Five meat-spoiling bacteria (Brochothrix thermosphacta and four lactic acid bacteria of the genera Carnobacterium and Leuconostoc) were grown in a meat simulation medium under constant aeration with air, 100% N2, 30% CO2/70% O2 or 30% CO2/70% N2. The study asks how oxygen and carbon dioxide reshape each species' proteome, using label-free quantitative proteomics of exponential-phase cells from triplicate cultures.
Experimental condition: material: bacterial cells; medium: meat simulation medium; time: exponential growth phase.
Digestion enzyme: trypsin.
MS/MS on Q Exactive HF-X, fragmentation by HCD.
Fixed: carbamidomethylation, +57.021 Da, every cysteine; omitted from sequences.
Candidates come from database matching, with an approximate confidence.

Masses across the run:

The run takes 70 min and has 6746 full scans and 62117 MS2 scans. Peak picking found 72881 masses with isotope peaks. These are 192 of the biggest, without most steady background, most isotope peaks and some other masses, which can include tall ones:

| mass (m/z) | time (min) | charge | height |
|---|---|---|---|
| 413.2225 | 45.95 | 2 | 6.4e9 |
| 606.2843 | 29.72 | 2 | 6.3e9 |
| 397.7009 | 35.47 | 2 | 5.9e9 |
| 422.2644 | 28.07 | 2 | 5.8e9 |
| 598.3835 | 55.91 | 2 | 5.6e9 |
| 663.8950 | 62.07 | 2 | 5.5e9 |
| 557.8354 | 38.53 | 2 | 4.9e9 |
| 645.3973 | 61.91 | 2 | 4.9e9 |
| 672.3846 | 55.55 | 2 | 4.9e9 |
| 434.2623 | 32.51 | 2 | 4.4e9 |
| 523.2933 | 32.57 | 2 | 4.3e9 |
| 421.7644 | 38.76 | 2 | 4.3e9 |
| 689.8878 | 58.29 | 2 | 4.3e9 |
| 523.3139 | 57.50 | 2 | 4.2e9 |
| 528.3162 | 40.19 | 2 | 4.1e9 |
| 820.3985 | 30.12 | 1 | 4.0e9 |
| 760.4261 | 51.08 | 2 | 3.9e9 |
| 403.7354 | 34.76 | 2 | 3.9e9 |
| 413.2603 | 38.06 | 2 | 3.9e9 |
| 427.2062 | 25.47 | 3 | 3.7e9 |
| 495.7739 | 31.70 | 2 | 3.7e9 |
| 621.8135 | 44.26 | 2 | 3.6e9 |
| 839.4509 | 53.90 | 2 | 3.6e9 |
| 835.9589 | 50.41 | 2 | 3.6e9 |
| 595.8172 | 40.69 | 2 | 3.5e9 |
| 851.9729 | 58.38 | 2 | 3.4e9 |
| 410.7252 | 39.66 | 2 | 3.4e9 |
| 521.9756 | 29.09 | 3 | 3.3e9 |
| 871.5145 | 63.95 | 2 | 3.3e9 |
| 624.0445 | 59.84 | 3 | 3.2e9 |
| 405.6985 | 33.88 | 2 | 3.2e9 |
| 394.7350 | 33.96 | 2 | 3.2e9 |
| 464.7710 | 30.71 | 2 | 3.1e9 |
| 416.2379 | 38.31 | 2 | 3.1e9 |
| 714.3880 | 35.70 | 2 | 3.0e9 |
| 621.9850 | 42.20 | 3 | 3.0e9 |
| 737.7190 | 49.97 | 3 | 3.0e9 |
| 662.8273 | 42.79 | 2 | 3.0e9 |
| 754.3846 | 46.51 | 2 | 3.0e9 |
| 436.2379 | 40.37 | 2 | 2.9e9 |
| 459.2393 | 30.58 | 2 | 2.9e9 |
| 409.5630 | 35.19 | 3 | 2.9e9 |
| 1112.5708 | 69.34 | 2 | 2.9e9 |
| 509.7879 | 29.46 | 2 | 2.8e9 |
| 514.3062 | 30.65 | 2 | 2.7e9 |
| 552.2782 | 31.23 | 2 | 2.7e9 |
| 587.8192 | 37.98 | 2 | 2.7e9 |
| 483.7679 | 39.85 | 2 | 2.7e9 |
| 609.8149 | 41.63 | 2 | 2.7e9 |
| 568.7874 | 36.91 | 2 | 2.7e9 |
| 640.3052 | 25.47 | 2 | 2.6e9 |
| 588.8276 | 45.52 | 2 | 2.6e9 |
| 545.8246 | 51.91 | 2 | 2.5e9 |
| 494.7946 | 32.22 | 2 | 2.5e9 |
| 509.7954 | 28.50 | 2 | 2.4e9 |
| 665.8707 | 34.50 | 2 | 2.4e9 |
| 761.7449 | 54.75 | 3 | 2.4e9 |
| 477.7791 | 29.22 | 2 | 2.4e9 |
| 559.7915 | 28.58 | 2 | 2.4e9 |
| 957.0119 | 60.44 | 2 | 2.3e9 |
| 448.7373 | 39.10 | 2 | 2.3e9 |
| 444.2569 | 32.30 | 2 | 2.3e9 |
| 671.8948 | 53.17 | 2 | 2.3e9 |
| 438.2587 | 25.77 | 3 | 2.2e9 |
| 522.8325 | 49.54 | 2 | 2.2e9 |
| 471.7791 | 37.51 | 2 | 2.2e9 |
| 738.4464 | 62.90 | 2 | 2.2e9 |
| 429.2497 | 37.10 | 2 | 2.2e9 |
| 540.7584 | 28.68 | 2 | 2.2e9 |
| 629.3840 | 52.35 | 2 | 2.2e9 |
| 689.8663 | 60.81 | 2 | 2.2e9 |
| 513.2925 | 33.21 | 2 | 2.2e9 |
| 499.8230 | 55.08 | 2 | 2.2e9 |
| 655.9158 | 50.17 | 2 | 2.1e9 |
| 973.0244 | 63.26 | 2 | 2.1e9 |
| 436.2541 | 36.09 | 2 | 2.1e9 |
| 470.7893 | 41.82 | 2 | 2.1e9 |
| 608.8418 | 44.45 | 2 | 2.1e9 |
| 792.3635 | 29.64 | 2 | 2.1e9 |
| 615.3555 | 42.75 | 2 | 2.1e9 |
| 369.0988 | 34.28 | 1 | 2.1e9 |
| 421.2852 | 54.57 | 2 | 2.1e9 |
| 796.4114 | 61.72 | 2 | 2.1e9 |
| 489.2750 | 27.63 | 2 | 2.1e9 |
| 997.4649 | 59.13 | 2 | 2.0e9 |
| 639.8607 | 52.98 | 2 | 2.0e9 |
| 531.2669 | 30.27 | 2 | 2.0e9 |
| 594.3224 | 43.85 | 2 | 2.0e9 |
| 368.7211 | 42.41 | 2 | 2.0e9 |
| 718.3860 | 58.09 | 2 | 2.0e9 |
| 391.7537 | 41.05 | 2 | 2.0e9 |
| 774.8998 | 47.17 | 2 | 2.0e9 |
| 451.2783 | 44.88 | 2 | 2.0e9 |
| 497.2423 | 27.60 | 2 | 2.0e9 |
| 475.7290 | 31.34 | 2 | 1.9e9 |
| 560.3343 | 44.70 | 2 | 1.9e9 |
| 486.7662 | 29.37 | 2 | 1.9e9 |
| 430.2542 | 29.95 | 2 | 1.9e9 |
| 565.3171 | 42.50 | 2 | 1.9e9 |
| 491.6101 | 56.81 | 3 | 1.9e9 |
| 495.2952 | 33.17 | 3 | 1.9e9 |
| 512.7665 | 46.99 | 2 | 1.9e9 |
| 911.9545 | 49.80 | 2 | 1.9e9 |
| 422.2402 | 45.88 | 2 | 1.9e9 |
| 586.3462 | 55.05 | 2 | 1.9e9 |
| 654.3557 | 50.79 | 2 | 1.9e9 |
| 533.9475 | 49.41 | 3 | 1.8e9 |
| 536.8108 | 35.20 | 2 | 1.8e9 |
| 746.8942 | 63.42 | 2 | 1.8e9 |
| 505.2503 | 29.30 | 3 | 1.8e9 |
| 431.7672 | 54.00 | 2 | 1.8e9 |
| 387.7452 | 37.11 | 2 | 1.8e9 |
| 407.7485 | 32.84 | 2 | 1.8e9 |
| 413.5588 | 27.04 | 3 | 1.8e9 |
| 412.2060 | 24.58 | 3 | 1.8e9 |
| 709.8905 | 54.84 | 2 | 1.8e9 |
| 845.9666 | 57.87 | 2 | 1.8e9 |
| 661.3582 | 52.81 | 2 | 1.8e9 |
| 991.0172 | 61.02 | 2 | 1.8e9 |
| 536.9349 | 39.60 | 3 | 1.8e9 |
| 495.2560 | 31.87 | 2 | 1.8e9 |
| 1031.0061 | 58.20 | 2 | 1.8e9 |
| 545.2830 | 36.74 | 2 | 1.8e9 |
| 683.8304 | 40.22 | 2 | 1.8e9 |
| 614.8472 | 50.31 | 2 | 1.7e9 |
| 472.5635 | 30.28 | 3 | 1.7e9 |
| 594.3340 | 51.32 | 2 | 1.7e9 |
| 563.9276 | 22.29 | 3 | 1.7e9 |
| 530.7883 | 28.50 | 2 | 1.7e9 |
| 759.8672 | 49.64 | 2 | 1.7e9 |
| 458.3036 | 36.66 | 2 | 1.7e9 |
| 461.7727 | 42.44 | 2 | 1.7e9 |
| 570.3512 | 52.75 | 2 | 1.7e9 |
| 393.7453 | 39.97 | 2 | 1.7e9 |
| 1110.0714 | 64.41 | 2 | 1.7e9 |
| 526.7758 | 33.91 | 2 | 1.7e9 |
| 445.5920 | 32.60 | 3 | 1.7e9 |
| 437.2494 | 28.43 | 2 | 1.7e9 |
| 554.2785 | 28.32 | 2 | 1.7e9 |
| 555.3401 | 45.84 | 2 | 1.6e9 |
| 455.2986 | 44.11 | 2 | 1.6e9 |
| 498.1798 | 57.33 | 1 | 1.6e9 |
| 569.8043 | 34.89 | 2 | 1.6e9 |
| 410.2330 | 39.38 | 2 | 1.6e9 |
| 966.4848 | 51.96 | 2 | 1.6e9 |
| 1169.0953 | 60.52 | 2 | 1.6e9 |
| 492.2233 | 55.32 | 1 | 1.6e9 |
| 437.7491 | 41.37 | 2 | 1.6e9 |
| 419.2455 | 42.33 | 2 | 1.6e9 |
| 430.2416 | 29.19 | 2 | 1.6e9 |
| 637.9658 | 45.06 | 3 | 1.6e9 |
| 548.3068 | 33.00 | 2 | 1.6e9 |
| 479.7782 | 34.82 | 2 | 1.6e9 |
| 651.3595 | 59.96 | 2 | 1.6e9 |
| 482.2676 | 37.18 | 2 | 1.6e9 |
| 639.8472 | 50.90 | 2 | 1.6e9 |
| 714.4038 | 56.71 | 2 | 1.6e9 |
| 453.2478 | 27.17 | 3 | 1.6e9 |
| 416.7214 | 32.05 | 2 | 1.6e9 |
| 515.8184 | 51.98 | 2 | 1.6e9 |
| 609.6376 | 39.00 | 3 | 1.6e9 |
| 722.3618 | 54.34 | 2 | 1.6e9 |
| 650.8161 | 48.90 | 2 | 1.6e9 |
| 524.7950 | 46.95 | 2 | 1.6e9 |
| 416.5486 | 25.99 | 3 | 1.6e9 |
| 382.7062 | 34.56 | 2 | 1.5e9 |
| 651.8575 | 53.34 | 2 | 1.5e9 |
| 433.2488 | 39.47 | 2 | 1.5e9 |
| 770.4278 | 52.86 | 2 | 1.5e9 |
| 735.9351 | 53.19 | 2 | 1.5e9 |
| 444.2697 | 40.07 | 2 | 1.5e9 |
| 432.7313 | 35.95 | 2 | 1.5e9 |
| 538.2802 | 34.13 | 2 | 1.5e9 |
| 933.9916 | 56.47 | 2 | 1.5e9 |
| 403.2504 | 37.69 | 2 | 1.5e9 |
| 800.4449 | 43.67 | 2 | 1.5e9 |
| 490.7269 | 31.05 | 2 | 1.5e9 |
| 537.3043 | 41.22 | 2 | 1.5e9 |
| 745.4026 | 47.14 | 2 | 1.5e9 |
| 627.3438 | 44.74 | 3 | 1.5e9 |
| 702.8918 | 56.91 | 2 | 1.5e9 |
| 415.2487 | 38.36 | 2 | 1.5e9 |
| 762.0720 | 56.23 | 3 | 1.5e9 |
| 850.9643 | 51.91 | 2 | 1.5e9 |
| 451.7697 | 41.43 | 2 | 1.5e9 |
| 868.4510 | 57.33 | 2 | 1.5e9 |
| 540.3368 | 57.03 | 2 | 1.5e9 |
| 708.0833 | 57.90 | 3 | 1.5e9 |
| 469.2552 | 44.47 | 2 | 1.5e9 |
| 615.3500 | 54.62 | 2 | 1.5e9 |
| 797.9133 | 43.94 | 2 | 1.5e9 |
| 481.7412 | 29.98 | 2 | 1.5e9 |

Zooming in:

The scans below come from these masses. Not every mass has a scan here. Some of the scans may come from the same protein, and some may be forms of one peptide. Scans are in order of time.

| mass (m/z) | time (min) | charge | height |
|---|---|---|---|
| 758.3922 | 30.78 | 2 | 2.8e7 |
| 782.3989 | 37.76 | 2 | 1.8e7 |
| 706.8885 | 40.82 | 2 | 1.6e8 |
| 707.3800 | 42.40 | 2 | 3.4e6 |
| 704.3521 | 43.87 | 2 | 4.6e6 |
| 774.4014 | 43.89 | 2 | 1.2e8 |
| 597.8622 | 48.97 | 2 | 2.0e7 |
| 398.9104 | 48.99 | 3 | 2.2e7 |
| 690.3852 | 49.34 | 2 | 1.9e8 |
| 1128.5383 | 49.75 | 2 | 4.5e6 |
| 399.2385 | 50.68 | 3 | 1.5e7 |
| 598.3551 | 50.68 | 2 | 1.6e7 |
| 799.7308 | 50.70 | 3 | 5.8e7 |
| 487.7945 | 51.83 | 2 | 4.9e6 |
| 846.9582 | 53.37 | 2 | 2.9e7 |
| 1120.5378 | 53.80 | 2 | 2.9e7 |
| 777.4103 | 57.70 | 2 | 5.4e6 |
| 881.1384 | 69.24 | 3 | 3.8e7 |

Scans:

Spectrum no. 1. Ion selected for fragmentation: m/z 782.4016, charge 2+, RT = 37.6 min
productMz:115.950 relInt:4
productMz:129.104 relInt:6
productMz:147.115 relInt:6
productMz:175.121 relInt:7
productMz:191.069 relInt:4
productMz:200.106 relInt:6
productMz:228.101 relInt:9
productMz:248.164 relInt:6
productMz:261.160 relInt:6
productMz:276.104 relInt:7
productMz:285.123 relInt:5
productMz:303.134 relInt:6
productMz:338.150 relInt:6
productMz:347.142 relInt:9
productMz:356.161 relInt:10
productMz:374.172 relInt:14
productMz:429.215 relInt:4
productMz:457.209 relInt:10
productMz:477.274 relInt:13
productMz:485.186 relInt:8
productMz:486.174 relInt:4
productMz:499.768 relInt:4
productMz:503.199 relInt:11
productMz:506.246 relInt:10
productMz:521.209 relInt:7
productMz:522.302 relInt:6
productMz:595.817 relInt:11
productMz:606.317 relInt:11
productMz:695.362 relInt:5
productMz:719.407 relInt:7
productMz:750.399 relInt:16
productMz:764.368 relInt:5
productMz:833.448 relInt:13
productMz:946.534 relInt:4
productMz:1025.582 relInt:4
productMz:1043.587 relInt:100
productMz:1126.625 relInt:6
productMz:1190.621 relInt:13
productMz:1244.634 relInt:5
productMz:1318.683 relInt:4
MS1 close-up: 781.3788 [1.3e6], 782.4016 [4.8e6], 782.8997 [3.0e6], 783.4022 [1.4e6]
Best match: SSAGAM[Oxidation]PLNIETQTK (secure)
Protein: L-cystine uptake protein TcyP (CKN69_05970, A0A4R9CJ90)
Fragment ions:
- y9+, 1043.59
- precursor-CH4SO++, 750.40
- b5+, 374.17
- y10+, 1190.62
- y4+, 477.27
- y7+, 833.45
- y10++, 595.82
- b6-H2O+, 503.20
- y5+, 606.32
- b5-H2O+, 356.16
- b6-CH4SO+, 457.21
- int AGAM[Oxidation], 347.14
- b3-H2O+, 228.10
- y6+, 719.41
- b6+, 521.21
- int GAM[Oxidation], 276.10
- y1-H2O+, 129.10
- y2+, 248.16
- int AGA, 200.11
- y10-CH4SO+, 1126.63
- b4+, 303.13
- y1+, 147.12
- y9++, 522.30
- y13++, 695.36
- b4-H2O+, 285.12
- y11-NH3+, 1244.63
- y8+, 946.53
- y9-H2O+, 1025.58
- y12+, 1318.68

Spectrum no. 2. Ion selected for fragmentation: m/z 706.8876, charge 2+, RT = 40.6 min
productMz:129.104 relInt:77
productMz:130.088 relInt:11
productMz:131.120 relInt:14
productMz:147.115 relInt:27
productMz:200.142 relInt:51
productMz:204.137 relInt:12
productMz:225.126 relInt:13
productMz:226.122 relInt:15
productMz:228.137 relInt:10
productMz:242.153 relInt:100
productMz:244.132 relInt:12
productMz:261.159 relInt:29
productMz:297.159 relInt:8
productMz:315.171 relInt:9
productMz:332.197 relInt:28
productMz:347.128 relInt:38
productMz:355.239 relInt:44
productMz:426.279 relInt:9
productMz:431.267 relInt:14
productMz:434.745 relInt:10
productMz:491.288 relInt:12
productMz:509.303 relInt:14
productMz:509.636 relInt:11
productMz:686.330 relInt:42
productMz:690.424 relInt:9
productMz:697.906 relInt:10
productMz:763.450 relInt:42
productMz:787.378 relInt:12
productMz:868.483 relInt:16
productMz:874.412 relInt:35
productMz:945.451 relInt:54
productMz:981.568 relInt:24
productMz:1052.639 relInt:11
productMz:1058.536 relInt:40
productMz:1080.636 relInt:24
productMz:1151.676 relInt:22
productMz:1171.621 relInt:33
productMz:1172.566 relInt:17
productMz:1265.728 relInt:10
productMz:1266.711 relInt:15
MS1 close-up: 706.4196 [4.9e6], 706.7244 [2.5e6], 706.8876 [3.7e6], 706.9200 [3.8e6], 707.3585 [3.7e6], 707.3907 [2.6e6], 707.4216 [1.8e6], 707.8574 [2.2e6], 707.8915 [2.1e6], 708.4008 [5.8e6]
Best match: LQIIASTPGNENR (secure)
Protein: Mannose-6-phosphate isomerase (manA, A0A7Z8D3J7)
Fragment ions:
- b2+, 242.15
- y9+, 945.45
- b3+, 355.24
- y6+, 686.33
- y10+, 1058.54
- y8+, 874.41
- y11+, 1171.62
- b2-NH3+, 225.13
- y7+, 787.38
- int QIIA, 426.28

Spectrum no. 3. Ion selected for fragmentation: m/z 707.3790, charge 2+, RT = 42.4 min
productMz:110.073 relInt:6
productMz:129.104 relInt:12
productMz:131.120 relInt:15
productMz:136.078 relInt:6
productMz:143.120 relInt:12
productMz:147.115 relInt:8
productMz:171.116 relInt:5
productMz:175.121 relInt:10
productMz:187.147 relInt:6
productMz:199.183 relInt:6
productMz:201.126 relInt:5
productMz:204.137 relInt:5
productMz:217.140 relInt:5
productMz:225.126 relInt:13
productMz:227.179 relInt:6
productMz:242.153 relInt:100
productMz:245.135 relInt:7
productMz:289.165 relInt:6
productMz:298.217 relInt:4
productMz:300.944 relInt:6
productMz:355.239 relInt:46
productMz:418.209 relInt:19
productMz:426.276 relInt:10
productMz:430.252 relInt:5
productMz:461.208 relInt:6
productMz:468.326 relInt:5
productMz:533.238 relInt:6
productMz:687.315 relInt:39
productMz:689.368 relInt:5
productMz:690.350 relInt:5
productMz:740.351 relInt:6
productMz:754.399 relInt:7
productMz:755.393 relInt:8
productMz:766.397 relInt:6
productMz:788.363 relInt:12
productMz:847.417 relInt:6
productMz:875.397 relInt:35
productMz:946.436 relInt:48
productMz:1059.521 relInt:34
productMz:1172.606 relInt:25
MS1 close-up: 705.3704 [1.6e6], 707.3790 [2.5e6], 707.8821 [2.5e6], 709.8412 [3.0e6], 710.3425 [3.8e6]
Relative to scan 2, this peptide measures about 0.98 Da heavier. Recurring here: scan 2's b2+ and b3+. Moved by the same mass: scan 2's y6+ to 687.32, y7+ to 788.36, y8+ to 875.40, y9+ to 946.44, y10+ to 1059.52.
Best match: LQIIASTPGN[Deamidated]ENR (secure)
Protein: Mannose-6-phosphate isomerase (manA, A0A7Z8D3J7)
Fragment ions:
- b2+, 242.15
- y9+, 946.44
- b3+, 355.24
- y6+, 687.32
- y8+, 875.40
- y10+, 1059.52
- y11+, 1172.61
- y3+, 418.21
- b2-NH3+, 225.13
- y7+, 788.36
- y1+, 175.12
- int QIIA, 426.28
- y2+, 289.17
- int II-CO, 199.18
- y4+, 533.24
- int II, 227.18
- b4+, 468.33
- int IIA, 298.22

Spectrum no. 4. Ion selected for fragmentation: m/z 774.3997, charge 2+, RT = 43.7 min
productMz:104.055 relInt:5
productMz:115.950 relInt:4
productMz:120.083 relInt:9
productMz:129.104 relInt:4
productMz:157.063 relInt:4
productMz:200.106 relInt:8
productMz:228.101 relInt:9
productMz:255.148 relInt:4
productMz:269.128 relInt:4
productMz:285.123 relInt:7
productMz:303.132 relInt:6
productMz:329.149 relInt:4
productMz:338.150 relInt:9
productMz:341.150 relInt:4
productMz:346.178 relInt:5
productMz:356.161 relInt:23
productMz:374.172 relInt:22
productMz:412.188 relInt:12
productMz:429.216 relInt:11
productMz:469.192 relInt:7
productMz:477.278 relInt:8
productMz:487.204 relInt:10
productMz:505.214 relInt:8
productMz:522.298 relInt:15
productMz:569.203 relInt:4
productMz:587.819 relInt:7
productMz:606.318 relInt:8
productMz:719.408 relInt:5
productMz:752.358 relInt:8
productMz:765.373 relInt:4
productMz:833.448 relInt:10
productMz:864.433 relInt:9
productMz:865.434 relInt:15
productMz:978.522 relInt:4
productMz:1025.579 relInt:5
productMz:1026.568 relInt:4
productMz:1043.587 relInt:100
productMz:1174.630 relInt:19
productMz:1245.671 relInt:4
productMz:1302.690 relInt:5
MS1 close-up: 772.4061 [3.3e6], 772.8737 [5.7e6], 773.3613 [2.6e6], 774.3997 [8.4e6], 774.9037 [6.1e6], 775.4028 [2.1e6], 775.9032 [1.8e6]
Compared with scan 1, the neutral mass is about 16.00 Da lighter. Recurring here: scan 1's b4+, b5+, y4+, y5+, y6+, y7+, y9+ and y9++. Shifted by that mass, divided by the ion's charge: scan 1's b6+ to 505.21, y10+ to 1174.63, y10++ to 587.82, y12+ to 1302.69.
Best match: SSAGAMPLNIETQTK (secure)
Protein: L-cystine uptake protein TcyP (CKN69_05970, A0A4R9CJ90)
Fragment ions:
- y9+, 1043.59
- b5-H2O+, 356.16
- b5+, 374.17
- y10+, 1174.63
- y9++, 522.30
- y7+, 833.45
- b6-H2O+, 487.20
- b3-H2O+, 228.10
- y4+, 477.28
- y5+, 606.32
- int AGA, 200.11
- b6+, 505.21
- y10++, 587.82
- b4-H2O+, 285.12
- b4+, 303.13
- a5+, 346.18
- y12+, 1302.69
- imm M, 104.06
- y9-H2O+, 1025.58
- y6+, 719.41
- b2-H2O+, 157.06
- y9-NH3+, 1026.57
- y11+, 1245.67
- y1-H2O+, 129.10

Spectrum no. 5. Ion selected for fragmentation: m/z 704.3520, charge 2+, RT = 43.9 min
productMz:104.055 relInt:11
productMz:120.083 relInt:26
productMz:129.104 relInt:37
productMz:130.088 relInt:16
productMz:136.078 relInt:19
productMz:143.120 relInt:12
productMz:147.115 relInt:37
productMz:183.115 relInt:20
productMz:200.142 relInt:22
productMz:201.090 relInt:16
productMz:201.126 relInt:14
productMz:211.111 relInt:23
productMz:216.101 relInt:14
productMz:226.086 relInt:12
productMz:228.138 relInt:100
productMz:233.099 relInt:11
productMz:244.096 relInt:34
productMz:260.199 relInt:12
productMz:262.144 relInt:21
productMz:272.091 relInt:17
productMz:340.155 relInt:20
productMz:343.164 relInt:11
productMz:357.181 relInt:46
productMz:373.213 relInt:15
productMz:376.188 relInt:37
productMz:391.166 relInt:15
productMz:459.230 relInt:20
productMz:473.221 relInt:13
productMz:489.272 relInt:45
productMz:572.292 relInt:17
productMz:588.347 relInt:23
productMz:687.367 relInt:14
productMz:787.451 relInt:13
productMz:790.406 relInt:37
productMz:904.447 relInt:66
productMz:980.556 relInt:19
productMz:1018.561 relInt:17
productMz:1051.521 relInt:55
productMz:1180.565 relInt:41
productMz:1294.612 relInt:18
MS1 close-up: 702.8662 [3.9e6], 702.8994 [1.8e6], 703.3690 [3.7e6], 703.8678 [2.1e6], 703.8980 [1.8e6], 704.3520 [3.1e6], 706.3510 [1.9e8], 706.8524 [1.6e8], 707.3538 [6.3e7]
Best match: INEFNSDVLNDK (secure)
Protein: L-cystine uptake protein TcyP (CKN69_05970, A0A4R9CJ90)
Fragment ions:
- b2+, 228.14
- y8+, 904.45
- y9+, 1051.52
- b3+, 357.18
- y4+, 489.27
- y10+, 1180.57
- y3+, 376.19
- y1-H2O+, 129.10
- y1+, 147.12
- y7+, 790.41
- int NE, 244.10
- imm F, 120.08
- b2-NH3+, 211.11
- y5+, 588.35
- a2+, 200.14
- y2+, 262.14
- b3-NH3+, 340.16
- y11+, 1294.61
- y1-NH3+, 130.09
- int NEF, 391.17
- int NE-CO, 216.10
- int NE-H2O, 226.09
- int LND, 343.16

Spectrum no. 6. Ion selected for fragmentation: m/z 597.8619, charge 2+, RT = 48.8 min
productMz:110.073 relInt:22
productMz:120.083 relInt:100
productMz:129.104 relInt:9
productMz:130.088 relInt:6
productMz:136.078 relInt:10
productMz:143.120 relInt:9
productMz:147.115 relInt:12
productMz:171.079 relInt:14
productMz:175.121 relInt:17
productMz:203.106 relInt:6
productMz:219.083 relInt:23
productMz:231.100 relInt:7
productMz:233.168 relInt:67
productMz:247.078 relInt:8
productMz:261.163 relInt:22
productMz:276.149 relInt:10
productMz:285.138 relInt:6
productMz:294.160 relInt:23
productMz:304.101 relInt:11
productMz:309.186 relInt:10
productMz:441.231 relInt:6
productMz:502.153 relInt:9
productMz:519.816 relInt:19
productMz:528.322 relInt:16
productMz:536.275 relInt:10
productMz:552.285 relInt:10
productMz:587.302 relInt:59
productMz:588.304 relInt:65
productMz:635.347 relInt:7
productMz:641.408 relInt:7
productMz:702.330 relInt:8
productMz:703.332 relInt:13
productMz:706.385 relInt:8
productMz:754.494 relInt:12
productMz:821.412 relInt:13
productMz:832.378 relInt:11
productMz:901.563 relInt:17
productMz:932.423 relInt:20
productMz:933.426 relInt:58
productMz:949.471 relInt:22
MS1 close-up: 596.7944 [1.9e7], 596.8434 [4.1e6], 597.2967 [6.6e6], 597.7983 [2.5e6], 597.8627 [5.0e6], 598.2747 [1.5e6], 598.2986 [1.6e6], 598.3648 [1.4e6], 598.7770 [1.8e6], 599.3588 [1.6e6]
Best match: GVHFILPNGIK (secure)
Protein: Mannose-6-phosphate isomerase (manA, A0A7Z8D3J7)
Fragment ions:
- imm F, 120.08
- b3+, 294.16
- imm H, 110.07
- y9++, 519.82
- y8+, 901.56
- y5+, 528.32
- y1+, 147.12
- y7+, 754.49
- b3-H2O+, 276.15
- a2+, 129.10
- y6+, 641.41
- b4+, 441.23
- y1-NH3+, 130.09
Probably co-isolated: DMGADAVVMMR [z=2] - y1+ 175.12, b2+ 247.08, b3+ 304.10, y4+ 536.28, y5+ 635.35, y6+ 706.39, y7+ 821.41, y9+ 949.47

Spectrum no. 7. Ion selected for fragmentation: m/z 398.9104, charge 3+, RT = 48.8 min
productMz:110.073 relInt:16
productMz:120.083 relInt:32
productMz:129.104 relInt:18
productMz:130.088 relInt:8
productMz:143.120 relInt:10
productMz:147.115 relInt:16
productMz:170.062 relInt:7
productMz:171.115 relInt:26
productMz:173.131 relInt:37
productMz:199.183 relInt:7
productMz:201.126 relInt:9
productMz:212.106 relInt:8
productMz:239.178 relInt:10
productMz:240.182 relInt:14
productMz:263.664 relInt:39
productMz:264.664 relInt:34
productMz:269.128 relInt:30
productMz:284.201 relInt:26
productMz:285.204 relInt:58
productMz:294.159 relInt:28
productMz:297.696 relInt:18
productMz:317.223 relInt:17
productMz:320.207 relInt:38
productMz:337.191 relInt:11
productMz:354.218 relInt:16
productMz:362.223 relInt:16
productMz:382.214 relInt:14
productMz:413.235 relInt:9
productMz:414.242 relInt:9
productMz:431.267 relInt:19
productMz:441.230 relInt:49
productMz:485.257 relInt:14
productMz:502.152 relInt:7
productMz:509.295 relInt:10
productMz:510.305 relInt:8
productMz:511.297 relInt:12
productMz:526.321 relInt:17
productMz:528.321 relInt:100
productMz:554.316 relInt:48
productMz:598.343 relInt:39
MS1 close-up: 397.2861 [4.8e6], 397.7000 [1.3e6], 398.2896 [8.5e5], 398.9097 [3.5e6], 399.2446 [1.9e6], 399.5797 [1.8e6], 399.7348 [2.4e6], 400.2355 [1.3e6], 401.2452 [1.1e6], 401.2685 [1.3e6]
Same neutral mass as scan 6, at another charge and at about the same time. Recurring here: that scan's b3+, b4+, y1+ and y5+.
Best match: GVHFILPNGIK (secure)
Protein: Mannose-6-phosphate isomerase (manA, A0A7Z8D3J7)
Fragment ions:
- y5+, 528.32
- b4+, 441.23
- b5+, 554.32
- y5++, 264.66
- imm F, 120.08
- int PNG, 269.13
- b3+, 294.16
- int GI, 171.12
- y4+, 431.27
- a2+, 129.10
- a5+, 526.32
- y3+, 317.22
- imm H, 110.07
- y1+, 147.12
- int LPNG, 382.21
- y5-NH3+, 511.30
- int GI-CO, 143.12
- y4-NH3+, 414.24
- a4+, 413.24
- int PN, 212.11
- y1-NH3+, 130.09

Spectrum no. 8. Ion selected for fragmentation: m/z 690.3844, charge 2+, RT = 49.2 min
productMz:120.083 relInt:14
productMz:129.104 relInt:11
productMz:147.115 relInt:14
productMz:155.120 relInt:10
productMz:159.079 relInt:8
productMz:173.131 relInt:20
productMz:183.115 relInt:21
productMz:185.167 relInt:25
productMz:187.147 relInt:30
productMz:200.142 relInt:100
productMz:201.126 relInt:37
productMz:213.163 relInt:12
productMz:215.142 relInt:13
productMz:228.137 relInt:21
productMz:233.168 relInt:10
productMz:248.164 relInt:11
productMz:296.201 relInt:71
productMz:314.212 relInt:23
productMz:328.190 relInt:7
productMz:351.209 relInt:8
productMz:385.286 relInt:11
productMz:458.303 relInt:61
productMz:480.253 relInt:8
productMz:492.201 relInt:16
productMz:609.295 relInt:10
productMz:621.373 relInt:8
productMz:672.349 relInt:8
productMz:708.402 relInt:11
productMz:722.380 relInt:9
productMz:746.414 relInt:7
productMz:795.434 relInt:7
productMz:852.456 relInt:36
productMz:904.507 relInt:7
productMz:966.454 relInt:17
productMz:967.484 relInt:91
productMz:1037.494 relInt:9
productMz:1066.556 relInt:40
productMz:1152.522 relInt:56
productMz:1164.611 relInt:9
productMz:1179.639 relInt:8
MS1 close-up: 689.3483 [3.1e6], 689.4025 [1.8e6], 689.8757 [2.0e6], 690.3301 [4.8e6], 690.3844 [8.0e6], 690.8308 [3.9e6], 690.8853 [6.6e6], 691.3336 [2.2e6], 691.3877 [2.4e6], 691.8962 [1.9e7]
Best match: LSLVDGSSYPLTK (secure)
Protein: Mannose-6-phosphate isomerase (manA, A0A7Z8D3J7)
Fragment ions:
- y9+, 967.48
- b3-H2O+, 296.20
- y4+, 458.30
- y10+, 1066.56
- b2+, 201.13
- y8+, 852.46
- int LT-CO, 187.15
- int LV-CO, 185.17
- b3+, 314.21
- b2-H2O+, 183.12
- a2+, 173.13
- y1+, 147.12
- int LT, 215.14
- int LV, 213.16
- y2+, 248.16
- y1-H2O+, 129.10
- y6+, 708.40
- y11+, 1179.64
- y5+, 621.37
- y7+, 795.43
- int LVD, 328.19

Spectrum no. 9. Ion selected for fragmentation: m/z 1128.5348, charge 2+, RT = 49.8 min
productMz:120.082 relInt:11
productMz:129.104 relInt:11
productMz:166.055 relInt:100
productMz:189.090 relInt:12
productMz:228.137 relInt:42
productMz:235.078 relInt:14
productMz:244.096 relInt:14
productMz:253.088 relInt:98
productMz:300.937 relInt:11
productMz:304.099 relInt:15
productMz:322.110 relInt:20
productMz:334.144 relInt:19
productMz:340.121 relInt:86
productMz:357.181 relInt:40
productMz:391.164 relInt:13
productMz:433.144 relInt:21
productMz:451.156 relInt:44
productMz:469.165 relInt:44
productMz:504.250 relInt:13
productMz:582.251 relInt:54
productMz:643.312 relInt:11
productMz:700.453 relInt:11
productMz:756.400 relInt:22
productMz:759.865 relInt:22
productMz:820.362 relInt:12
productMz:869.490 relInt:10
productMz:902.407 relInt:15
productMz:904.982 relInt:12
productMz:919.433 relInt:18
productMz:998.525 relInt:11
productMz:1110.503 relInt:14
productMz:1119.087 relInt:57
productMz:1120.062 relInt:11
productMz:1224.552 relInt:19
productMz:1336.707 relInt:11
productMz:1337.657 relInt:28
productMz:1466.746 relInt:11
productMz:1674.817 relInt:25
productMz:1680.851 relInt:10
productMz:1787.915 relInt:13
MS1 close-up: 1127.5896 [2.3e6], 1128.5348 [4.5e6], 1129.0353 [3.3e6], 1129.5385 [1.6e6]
Relative to scan 5, this peptide measures about 848.37 Da heavier. The peaks in common include scan 5's b2+ and b3+. Moved by the same mass: that scan's y2+ to 1110.50 (y10+ here), y3+ to 1224.55 (y11+ here).
Best match: INEFNSDVLNDKDAVIESSM[Oxidation] (secure)
Protein: L-cystine uptake protein TcyP (CKN69_05970, A0A4R9CJ90)
Fragment ions:
- y1+, 166.06
- y2+, 253.09
- y3+, 340.12
- y5+, 582.25
- y4-H2O+, 451.16
- y4+, 469.17
- b2+, 228.14
- b3+, 357.18
- b15+, 1674.82
- y3-H2O+, 322.11
- y11+, 1224.55
- b8+, 919.43
- b8-NH3+, 902.41
- y10+, 1110.50
- y2-H2O+, 235.08
- int NE, 244.10
- b16+, 1787.92
- int NEF, 391.16
- b4+, 504.25
- y2-CH4SO+, 189.09
- b7+, 820.36
- imm F, 120.08

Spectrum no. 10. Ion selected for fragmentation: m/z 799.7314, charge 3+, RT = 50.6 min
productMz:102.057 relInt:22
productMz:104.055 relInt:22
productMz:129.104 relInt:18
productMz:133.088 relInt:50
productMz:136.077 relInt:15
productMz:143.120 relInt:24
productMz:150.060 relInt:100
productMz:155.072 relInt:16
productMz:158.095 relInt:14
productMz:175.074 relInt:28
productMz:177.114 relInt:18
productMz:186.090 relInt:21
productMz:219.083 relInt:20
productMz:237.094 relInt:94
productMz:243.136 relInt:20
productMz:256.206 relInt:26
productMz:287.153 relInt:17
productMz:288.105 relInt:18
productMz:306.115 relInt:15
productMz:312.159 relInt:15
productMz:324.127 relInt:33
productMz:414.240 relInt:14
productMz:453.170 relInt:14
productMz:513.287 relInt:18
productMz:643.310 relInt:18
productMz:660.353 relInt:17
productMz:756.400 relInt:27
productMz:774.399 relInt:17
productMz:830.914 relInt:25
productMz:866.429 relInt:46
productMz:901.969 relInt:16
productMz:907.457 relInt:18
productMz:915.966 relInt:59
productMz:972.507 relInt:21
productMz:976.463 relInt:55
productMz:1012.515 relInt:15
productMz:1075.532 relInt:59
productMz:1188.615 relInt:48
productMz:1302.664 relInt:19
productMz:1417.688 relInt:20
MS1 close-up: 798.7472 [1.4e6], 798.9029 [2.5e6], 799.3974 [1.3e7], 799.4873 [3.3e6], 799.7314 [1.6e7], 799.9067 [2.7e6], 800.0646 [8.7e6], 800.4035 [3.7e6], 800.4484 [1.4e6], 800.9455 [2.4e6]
Best match: RINEFNSDVLNDKDAVIESSM at M+1 (secure)
Protein: L-cystine uptake protein TcyP (CKN69_05970, A0A4R9CJ90)
Fragment ions:
- y1+, 150.06
- y2+, 237.09
- b16++, 915.97
- b9+, 1075.53
- b8+, 976.46
- b10+, 1188.62
- b15++, 866.43
- y3+, 324.13
- int SS, 175.07
- b14++, 830.91
- imm E, 102.06
- imm M, 104.06
- b17++, 972.51
- int IE, 243.14
- y2-H2O+, 219.08
- b12+, 1417.69
- b11+, 1302.66
- b16-NH3++, 907.46
- b4+, 513.29
- b5+, 660.35
- b6+, 774.40
- y3-H2O+, 306.12
- y4+, 453.17
- int KDAV, 414.24

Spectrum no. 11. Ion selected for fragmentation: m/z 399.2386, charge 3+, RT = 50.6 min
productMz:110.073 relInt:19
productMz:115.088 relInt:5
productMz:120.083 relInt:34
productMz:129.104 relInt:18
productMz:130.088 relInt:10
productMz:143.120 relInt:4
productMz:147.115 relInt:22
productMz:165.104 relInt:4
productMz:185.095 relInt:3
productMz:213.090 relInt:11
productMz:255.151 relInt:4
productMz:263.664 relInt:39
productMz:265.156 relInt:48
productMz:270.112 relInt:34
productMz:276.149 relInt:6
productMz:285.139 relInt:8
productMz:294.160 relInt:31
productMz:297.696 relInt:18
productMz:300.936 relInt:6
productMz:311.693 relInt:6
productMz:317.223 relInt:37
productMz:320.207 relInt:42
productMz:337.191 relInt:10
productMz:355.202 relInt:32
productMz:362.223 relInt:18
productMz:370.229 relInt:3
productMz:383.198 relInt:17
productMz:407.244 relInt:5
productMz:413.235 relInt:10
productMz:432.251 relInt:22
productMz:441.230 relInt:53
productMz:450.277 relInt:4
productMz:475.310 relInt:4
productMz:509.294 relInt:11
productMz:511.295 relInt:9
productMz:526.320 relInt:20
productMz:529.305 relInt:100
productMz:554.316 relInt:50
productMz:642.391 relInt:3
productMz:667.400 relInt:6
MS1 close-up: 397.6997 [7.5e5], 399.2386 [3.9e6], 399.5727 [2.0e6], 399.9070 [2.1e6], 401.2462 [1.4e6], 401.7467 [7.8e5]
Compared with scan 7, this peptide measures about 0.98 Da heavier. Recurring here: that scan's b3+, b4+, b5+, y1+ and y3+. Shifted by that mass, divided by the ion's charge: that scan's y4+ to 432.25, y5+ to 529.31, y5++ to 265.16.
Best match: GVHFILPN[Deamidated]GIK (secure)
Protein: Mannose-6-phosphate isomerase (manA, A0A7Z8D3J7)
Fragment ions:
- y5+, 529.31
- b4+, 441.23
- b5+, 554.32
- y5++, 265.16
- y3+, 317.22
- imm F, 120.08
- int PN[Deamidated]G, 270.11
- b3+, 294.16
- y4+, 432.25
- y1+, 147.12
- a5+, 526.32
- imm H, 110.07
- a2+, 129.10
- int LPN[Deamidated]G, 383.20
- int PN[Deamidated], 213.09
- y1-NH3+, 130.09
- a4+, 413.24
- int HF, 285.14
- b6+, 667.40
- b3-H2O+, 276.15
- y6+, 642.39
- int PN[Deamidated]-CO, 185.10

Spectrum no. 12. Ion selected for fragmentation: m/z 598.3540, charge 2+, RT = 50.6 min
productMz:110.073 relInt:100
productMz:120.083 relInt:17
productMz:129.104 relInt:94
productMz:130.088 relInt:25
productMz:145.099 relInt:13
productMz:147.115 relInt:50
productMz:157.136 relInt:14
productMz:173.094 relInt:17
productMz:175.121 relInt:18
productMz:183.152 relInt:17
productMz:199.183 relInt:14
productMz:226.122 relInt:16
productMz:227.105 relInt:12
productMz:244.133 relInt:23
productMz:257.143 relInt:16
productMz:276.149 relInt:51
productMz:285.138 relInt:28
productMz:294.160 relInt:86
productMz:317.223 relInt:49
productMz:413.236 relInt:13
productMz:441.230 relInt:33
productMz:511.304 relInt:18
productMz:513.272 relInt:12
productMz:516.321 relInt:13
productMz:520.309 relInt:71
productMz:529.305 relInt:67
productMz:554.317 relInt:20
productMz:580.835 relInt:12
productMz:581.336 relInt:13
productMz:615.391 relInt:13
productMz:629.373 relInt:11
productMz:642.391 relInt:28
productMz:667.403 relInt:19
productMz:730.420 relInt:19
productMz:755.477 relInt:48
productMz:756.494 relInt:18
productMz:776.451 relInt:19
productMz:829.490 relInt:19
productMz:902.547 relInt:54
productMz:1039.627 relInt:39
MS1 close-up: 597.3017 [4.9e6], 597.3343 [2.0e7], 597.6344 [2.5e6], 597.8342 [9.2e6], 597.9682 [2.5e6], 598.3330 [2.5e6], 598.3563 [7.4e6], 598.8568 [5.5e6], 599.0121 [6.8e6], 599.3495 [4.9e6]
The same neutral mass as scan 11, in a different charge state and at about the same time. Recurring here: that scan's b3+, b4+, b5+, b6+, y1+, y3+, y5+ and y6+.
Best match: GVHFILPN[Deamidated]GIK (secure)
Protein: Mannose-6-phosphate isomerase (manA, A0A7Z8D3J7)
Fragment ions:
- imm H, 110.07
- a2+, 129.10
- b3+, 294.16
- y9++, 520.31
- y5+, 529.31
- y8+, 902.55
- b3-H2O+, 276.15
- y1+, 147.12
- y3+, 317.22
- y7+, 755.48
- b4+, 441.23
- y6+, 642.39
- int HF, 285.14
- y1-NH3+, 130.09
- b5+, 554.32
- b6+, 667.40
- imm F, 120.08
- int HF-CO, 257.14
- a4+, 413.24

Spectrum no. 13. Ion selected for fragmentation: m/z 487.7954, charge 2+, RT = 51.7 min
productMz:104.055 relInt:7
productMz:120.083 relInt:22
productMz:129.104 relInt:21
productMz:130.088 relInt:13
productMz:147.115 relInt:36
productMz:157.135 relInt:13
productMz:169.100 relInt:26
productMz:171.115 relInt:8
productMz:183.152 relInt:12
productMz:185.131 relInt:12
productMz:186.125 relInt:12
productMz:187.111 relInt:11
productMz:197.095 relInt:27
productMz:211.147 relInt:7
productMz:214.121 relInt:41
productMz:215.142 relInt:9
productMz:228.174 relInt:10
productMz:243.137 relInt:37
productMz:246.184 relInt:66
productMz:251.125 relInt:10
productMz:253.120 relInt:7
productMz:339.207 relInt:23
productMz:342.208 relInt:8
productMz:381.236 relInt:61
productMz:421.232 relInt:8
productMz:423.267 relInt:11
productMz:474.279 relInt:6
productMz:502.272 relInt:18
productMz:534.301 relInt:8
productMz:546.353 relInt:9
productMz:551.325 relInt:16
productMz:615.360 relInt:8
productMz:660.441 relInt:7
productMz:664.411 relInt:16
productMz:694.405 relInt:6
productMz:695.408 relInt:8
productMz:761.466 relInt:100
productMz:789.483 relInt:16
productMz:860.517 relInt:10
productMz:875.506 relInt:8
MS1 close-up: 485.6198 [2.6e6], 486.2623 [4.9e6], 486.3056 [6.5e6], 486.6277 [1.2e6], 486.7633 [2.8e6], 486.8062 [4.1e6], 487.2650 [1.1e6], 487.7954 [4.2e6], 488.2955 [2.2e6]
Best match: VNPLQYLK (secure)
Protein: L-cystine uptake protein TcyP (CKN69_05970, A0A4R9CJ90)
Fragment ions:
- y6+, 761.47
- y6++, 381.24
- b2+, 214.12
- y1+, 147.12
- b2-NH3+, 197.10
- int PLQ, 339.21
- y1-H2O+, 129.10
- int PLQY, 502.27
- y4+, 551.33
- y5+, 664.41
- y1-NH3+, 130.09
- a2+, 186.13
- int PL-CO, 183.15
- y3+, 423.27
- int PLQYL, 615.36
- y7+, 875.51
- int PL, 211.15

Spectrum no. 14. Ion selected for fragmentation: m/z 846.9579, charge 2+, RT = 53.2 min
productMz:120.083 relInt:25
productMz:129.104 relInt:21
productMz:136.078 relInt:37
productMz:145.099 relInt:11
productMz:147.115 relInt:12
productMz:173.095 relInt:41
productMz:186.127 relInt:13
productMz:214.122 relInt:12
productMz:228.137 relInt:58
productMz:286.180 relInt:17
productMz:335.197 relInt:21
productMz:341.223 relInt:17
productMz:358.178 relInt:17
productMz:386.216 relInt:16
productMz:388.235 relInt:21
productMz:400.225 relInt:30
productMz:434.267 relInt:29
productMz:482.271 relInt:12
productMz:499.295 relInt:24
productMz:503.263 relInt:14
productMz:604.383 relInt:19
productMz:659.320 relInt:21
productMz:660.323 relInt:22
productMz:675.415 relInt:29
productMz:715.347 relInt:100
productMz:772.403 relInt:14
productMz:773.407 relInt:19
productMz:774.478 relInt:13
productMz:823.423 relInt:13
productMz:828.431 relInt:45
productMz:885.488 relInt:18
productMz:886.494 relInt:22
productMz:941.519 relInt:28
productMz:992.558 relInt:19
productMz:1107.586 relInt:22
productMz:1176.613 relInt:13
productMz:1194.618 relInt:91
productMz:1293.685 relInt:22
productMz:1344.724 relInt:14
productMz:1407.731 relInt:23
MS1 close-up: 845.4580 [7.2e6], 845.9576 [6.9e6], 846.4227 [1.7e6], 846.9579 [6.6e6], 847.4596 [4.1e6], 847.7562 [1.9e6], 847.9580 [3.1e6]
Best match: TAINVSDSMVAGIVTSK (secure)
Protein: L-cystine uptake protein TcyP (CKN69_05970, A0A4R9CJ90)
Fragment ions:
- y12+, 1194.62
- int IN, 228.14
- b2+, 173.10
- b4+, 400.23
- y4+, 434.27
- y7+, 675.42
- b5+, 499.30
- y14+, 1407.73
- y13+, 1293.69
- y11+, 1107.59
- y3+, 335.20
- y1-H2O+, 129.10
- y10+, 992.56
- b3+, 286.18
- int VAGI, 341.22
- int NV-CO, 186.13
- y8+, 774.48
- y12-H2O+, 1176.61
- b5-NH3+, 482.27
- y1+, 147.12
- int NV, 214.12
- a2+, 145.10
Probably co-isolated: GALKEEANAEGYESFIIPDDVGGR [z=3] - y4+ 388.24, y5+ 503.26, y7+ 715.35, y8+ 828.43, y9+ 941.52

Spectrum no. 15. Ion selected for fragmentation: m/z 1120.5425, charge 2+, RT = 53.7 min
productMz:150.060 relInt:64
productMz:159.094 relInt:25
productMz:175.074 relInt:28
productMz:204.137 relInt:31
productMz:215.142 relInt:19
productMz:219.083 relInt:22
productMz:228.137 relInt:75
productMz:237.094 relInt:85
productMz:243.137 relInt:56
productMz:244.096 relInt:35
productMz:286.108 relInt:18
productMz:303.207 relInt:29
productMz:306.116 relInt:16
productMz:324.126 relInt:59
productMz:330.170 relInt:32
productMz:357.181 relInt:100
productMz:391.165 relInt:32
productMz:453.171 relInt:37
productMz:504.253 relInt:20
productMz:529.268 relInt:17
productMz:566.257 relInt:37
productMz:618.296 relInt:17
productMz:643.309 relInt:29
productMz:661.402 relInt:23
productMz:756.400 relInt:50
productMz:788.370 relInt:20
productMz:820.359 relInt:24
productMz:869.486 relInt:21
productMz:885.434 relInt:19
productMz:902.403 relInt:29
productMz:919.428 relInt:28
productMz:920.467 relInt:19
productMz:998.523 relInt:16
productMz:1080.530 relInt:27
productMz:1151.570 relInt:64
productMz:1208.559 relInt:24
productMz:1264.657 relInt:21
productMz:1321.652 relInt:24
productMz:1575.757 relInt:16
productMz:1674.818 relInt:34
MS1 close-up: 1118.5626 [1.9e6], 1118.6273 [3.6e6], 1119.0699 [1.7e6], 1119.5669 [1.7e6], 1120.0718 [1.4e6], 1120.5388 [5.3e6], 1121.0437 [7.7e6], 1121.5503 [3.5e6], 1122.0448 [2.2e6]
Compared with scan 9, this peptide measures about 15.98 Da lighter. Recurring here: scan 9's b2+, b3+, b4+, b7+, b8+ and b15+. Shifted by that mass: that scan's y4+ to 453.17, y5+ to 566.26, y11+ to 1208.56.
Best match: INEFNSDVLNDKDAVIESSM (secure)
Protein: L-cystine uptake protein TcyP (CKN69_05970, A0A4R9CJ90)
Fragment ions:
- b3+, 357.18
- y2+, 237.09
- b2+, 228.14
- y1+, 150.06
- y3+, 324.13
- int IE, 243.14
- y4+, 453.17
- y5+, 566.26
- int NE, 244.10
- b15+, 1674.82
- int IES, 330.17
- int NEF, 391.17
- b8-NH3+, 902.40
- b8+, 919.43
- int SS, 175.07
- y12+, 1321.65
- b7+, 820.36
- y11+, 1208.56
- y2-H2O+, 219.08
- b4+, 504.25
- int IE-CO, 215.14
- b5+, 618.30
- b14+, 1575.76
- y3-H2O+, 306.12

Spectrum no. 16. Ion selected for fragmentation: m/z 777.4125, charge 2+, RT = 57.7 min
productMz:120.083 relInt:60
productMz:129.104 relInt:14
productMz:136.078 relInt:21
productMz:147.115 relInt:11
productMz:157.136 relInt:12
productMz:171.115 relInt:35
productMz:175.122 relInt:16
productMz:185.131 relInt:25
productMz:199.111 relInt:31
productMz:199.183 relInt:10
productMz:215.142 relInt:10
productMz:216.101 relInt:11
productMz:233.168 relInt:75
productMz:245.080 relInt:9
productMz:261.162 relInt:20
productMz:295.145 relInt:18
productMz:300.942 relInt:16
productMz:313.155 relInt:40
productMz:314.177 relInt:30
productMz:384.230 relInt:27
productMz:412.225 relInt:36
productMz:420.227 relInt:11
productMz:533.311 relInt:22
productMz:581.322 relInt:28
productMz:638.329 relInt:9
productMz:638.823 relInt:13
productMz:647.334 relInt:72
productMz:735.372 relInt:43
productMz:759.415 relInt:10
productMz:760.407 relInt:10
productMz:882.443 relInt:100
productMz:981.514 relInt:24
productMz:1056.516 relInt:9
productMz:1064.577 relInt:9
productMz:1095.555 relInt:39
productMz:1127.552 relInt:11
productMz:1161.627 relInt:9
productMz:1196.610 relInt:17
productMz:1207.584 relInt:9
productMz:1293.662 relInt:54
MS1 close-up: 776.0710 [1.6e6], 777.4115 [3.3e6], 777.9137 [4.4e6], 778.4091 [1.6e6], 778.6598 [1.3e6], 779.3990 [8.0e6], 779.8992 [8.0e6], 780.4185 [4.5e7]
Best match: FIPTNVFSDLSGTR (secure)
Protein: L-cystine uptake protein TcyP (CKN69_05970, A0A4R9CJ90)
Fragment ions:
- y8+, 882.44
- a2+, 233.17
- y12++, 647.33
- imm F, 120.08
- y12+, 1293.66
- y7+, 735.37
- int PTN, 313.16
- y10+, 1095.56
- int PTNV, 412.23
- int PT-CO, 171.12
- int PT, 199.11
- y9+, 981.51
- y5+, 533.31
- b2+, 261.16
- int PTN-H2O, 295.15
- y11+, 1196.61
- y1+, 175.12
- y12-NH3++, 638.82
- y4+, 420.23
- int TN, 216.10
- y12-H2O++, 638.33

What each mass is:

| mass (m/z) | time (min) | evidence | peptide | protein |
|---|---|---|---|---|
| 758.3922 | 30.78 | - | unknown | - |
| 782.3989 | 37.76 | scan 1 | SSAGAM[Oxidation]PLNIETQTK | L-cystine uptake protein TcyP (A0A4R9CJ90) |
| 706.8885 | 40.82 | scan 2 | LQIIASTPGNENR | manA |
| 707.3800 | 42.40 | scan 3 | LQIIASTPGN[Deamidated]ENR | manA |
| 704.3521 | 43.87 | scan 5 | INEFNSDVLNDK | L-cystine uptake protein TcyP (A0A4R9CJ90) |
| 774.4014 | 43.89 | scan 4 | SSAGAMPLNIETQTK | L-cystine uptake protein TcyP (A0A4R9CJ90) |
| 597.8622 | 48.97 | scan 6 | GVHFILPNGIK | manA |
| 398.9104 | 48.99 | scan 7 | GVHFILPNGIK | manA |
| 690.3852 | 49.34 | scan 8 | LSLVDGSSYPLTK | manA |
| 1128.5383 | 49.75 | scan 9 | INEFNSDVLNDKDAVIESSM[Oxidation] | L-cystine uptake protein TcyP (A0A4R9CJ90) |
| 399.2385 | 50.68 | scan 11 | GVHFILPN[Deamidated]GIK | manA |
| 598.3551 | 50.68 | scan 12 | GVHFILPN[Deamidated]GIK | manA |
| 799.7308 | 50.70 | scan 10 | RINEFNSDVLNDKDAVIESSM at M+1 | L-cystine uptake protein TcyP (A0A4R9CJ90) |
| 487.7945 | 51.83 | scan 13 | VNPLQYLK | L-cystine uptake protein TcyP (A0A4R9CJ90) |
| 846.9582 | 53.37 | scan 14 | TAINVSDSMVAGIVTSK | L-cystine uptake protein TcyP (A0A4R9CJ90) |
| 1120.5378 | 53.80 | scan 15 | INEFNSDVLNDKDAVIESSM | L-cystine uptake protein TcyP (A0A4R9CJ90) |
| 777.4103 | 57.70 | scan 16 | FIPTNVFSDLSGTR | L-cystine uptake protein TcyP (A0A4R9CJ90) |
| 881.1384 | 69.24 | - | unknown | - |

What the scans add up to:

- Scans 1, 4, 5, 9, 10, 13, 14, 15 and 16: 7 peptides of L-cystine uptake protein TcyP (CKN69_05970, A0A4R9CJ90). These scans cover residues 171-184, 288-295, 309-323 and 427-464 of its 464 residues.
- Scans 2, 3, 6, 7, 8, 11 and 12: 3 peptides of Mannose-6-phosphate isomerase (manA, A0A7Z8D3J7). These scans cover residues 277-300 and 308-320 of its 320 residues.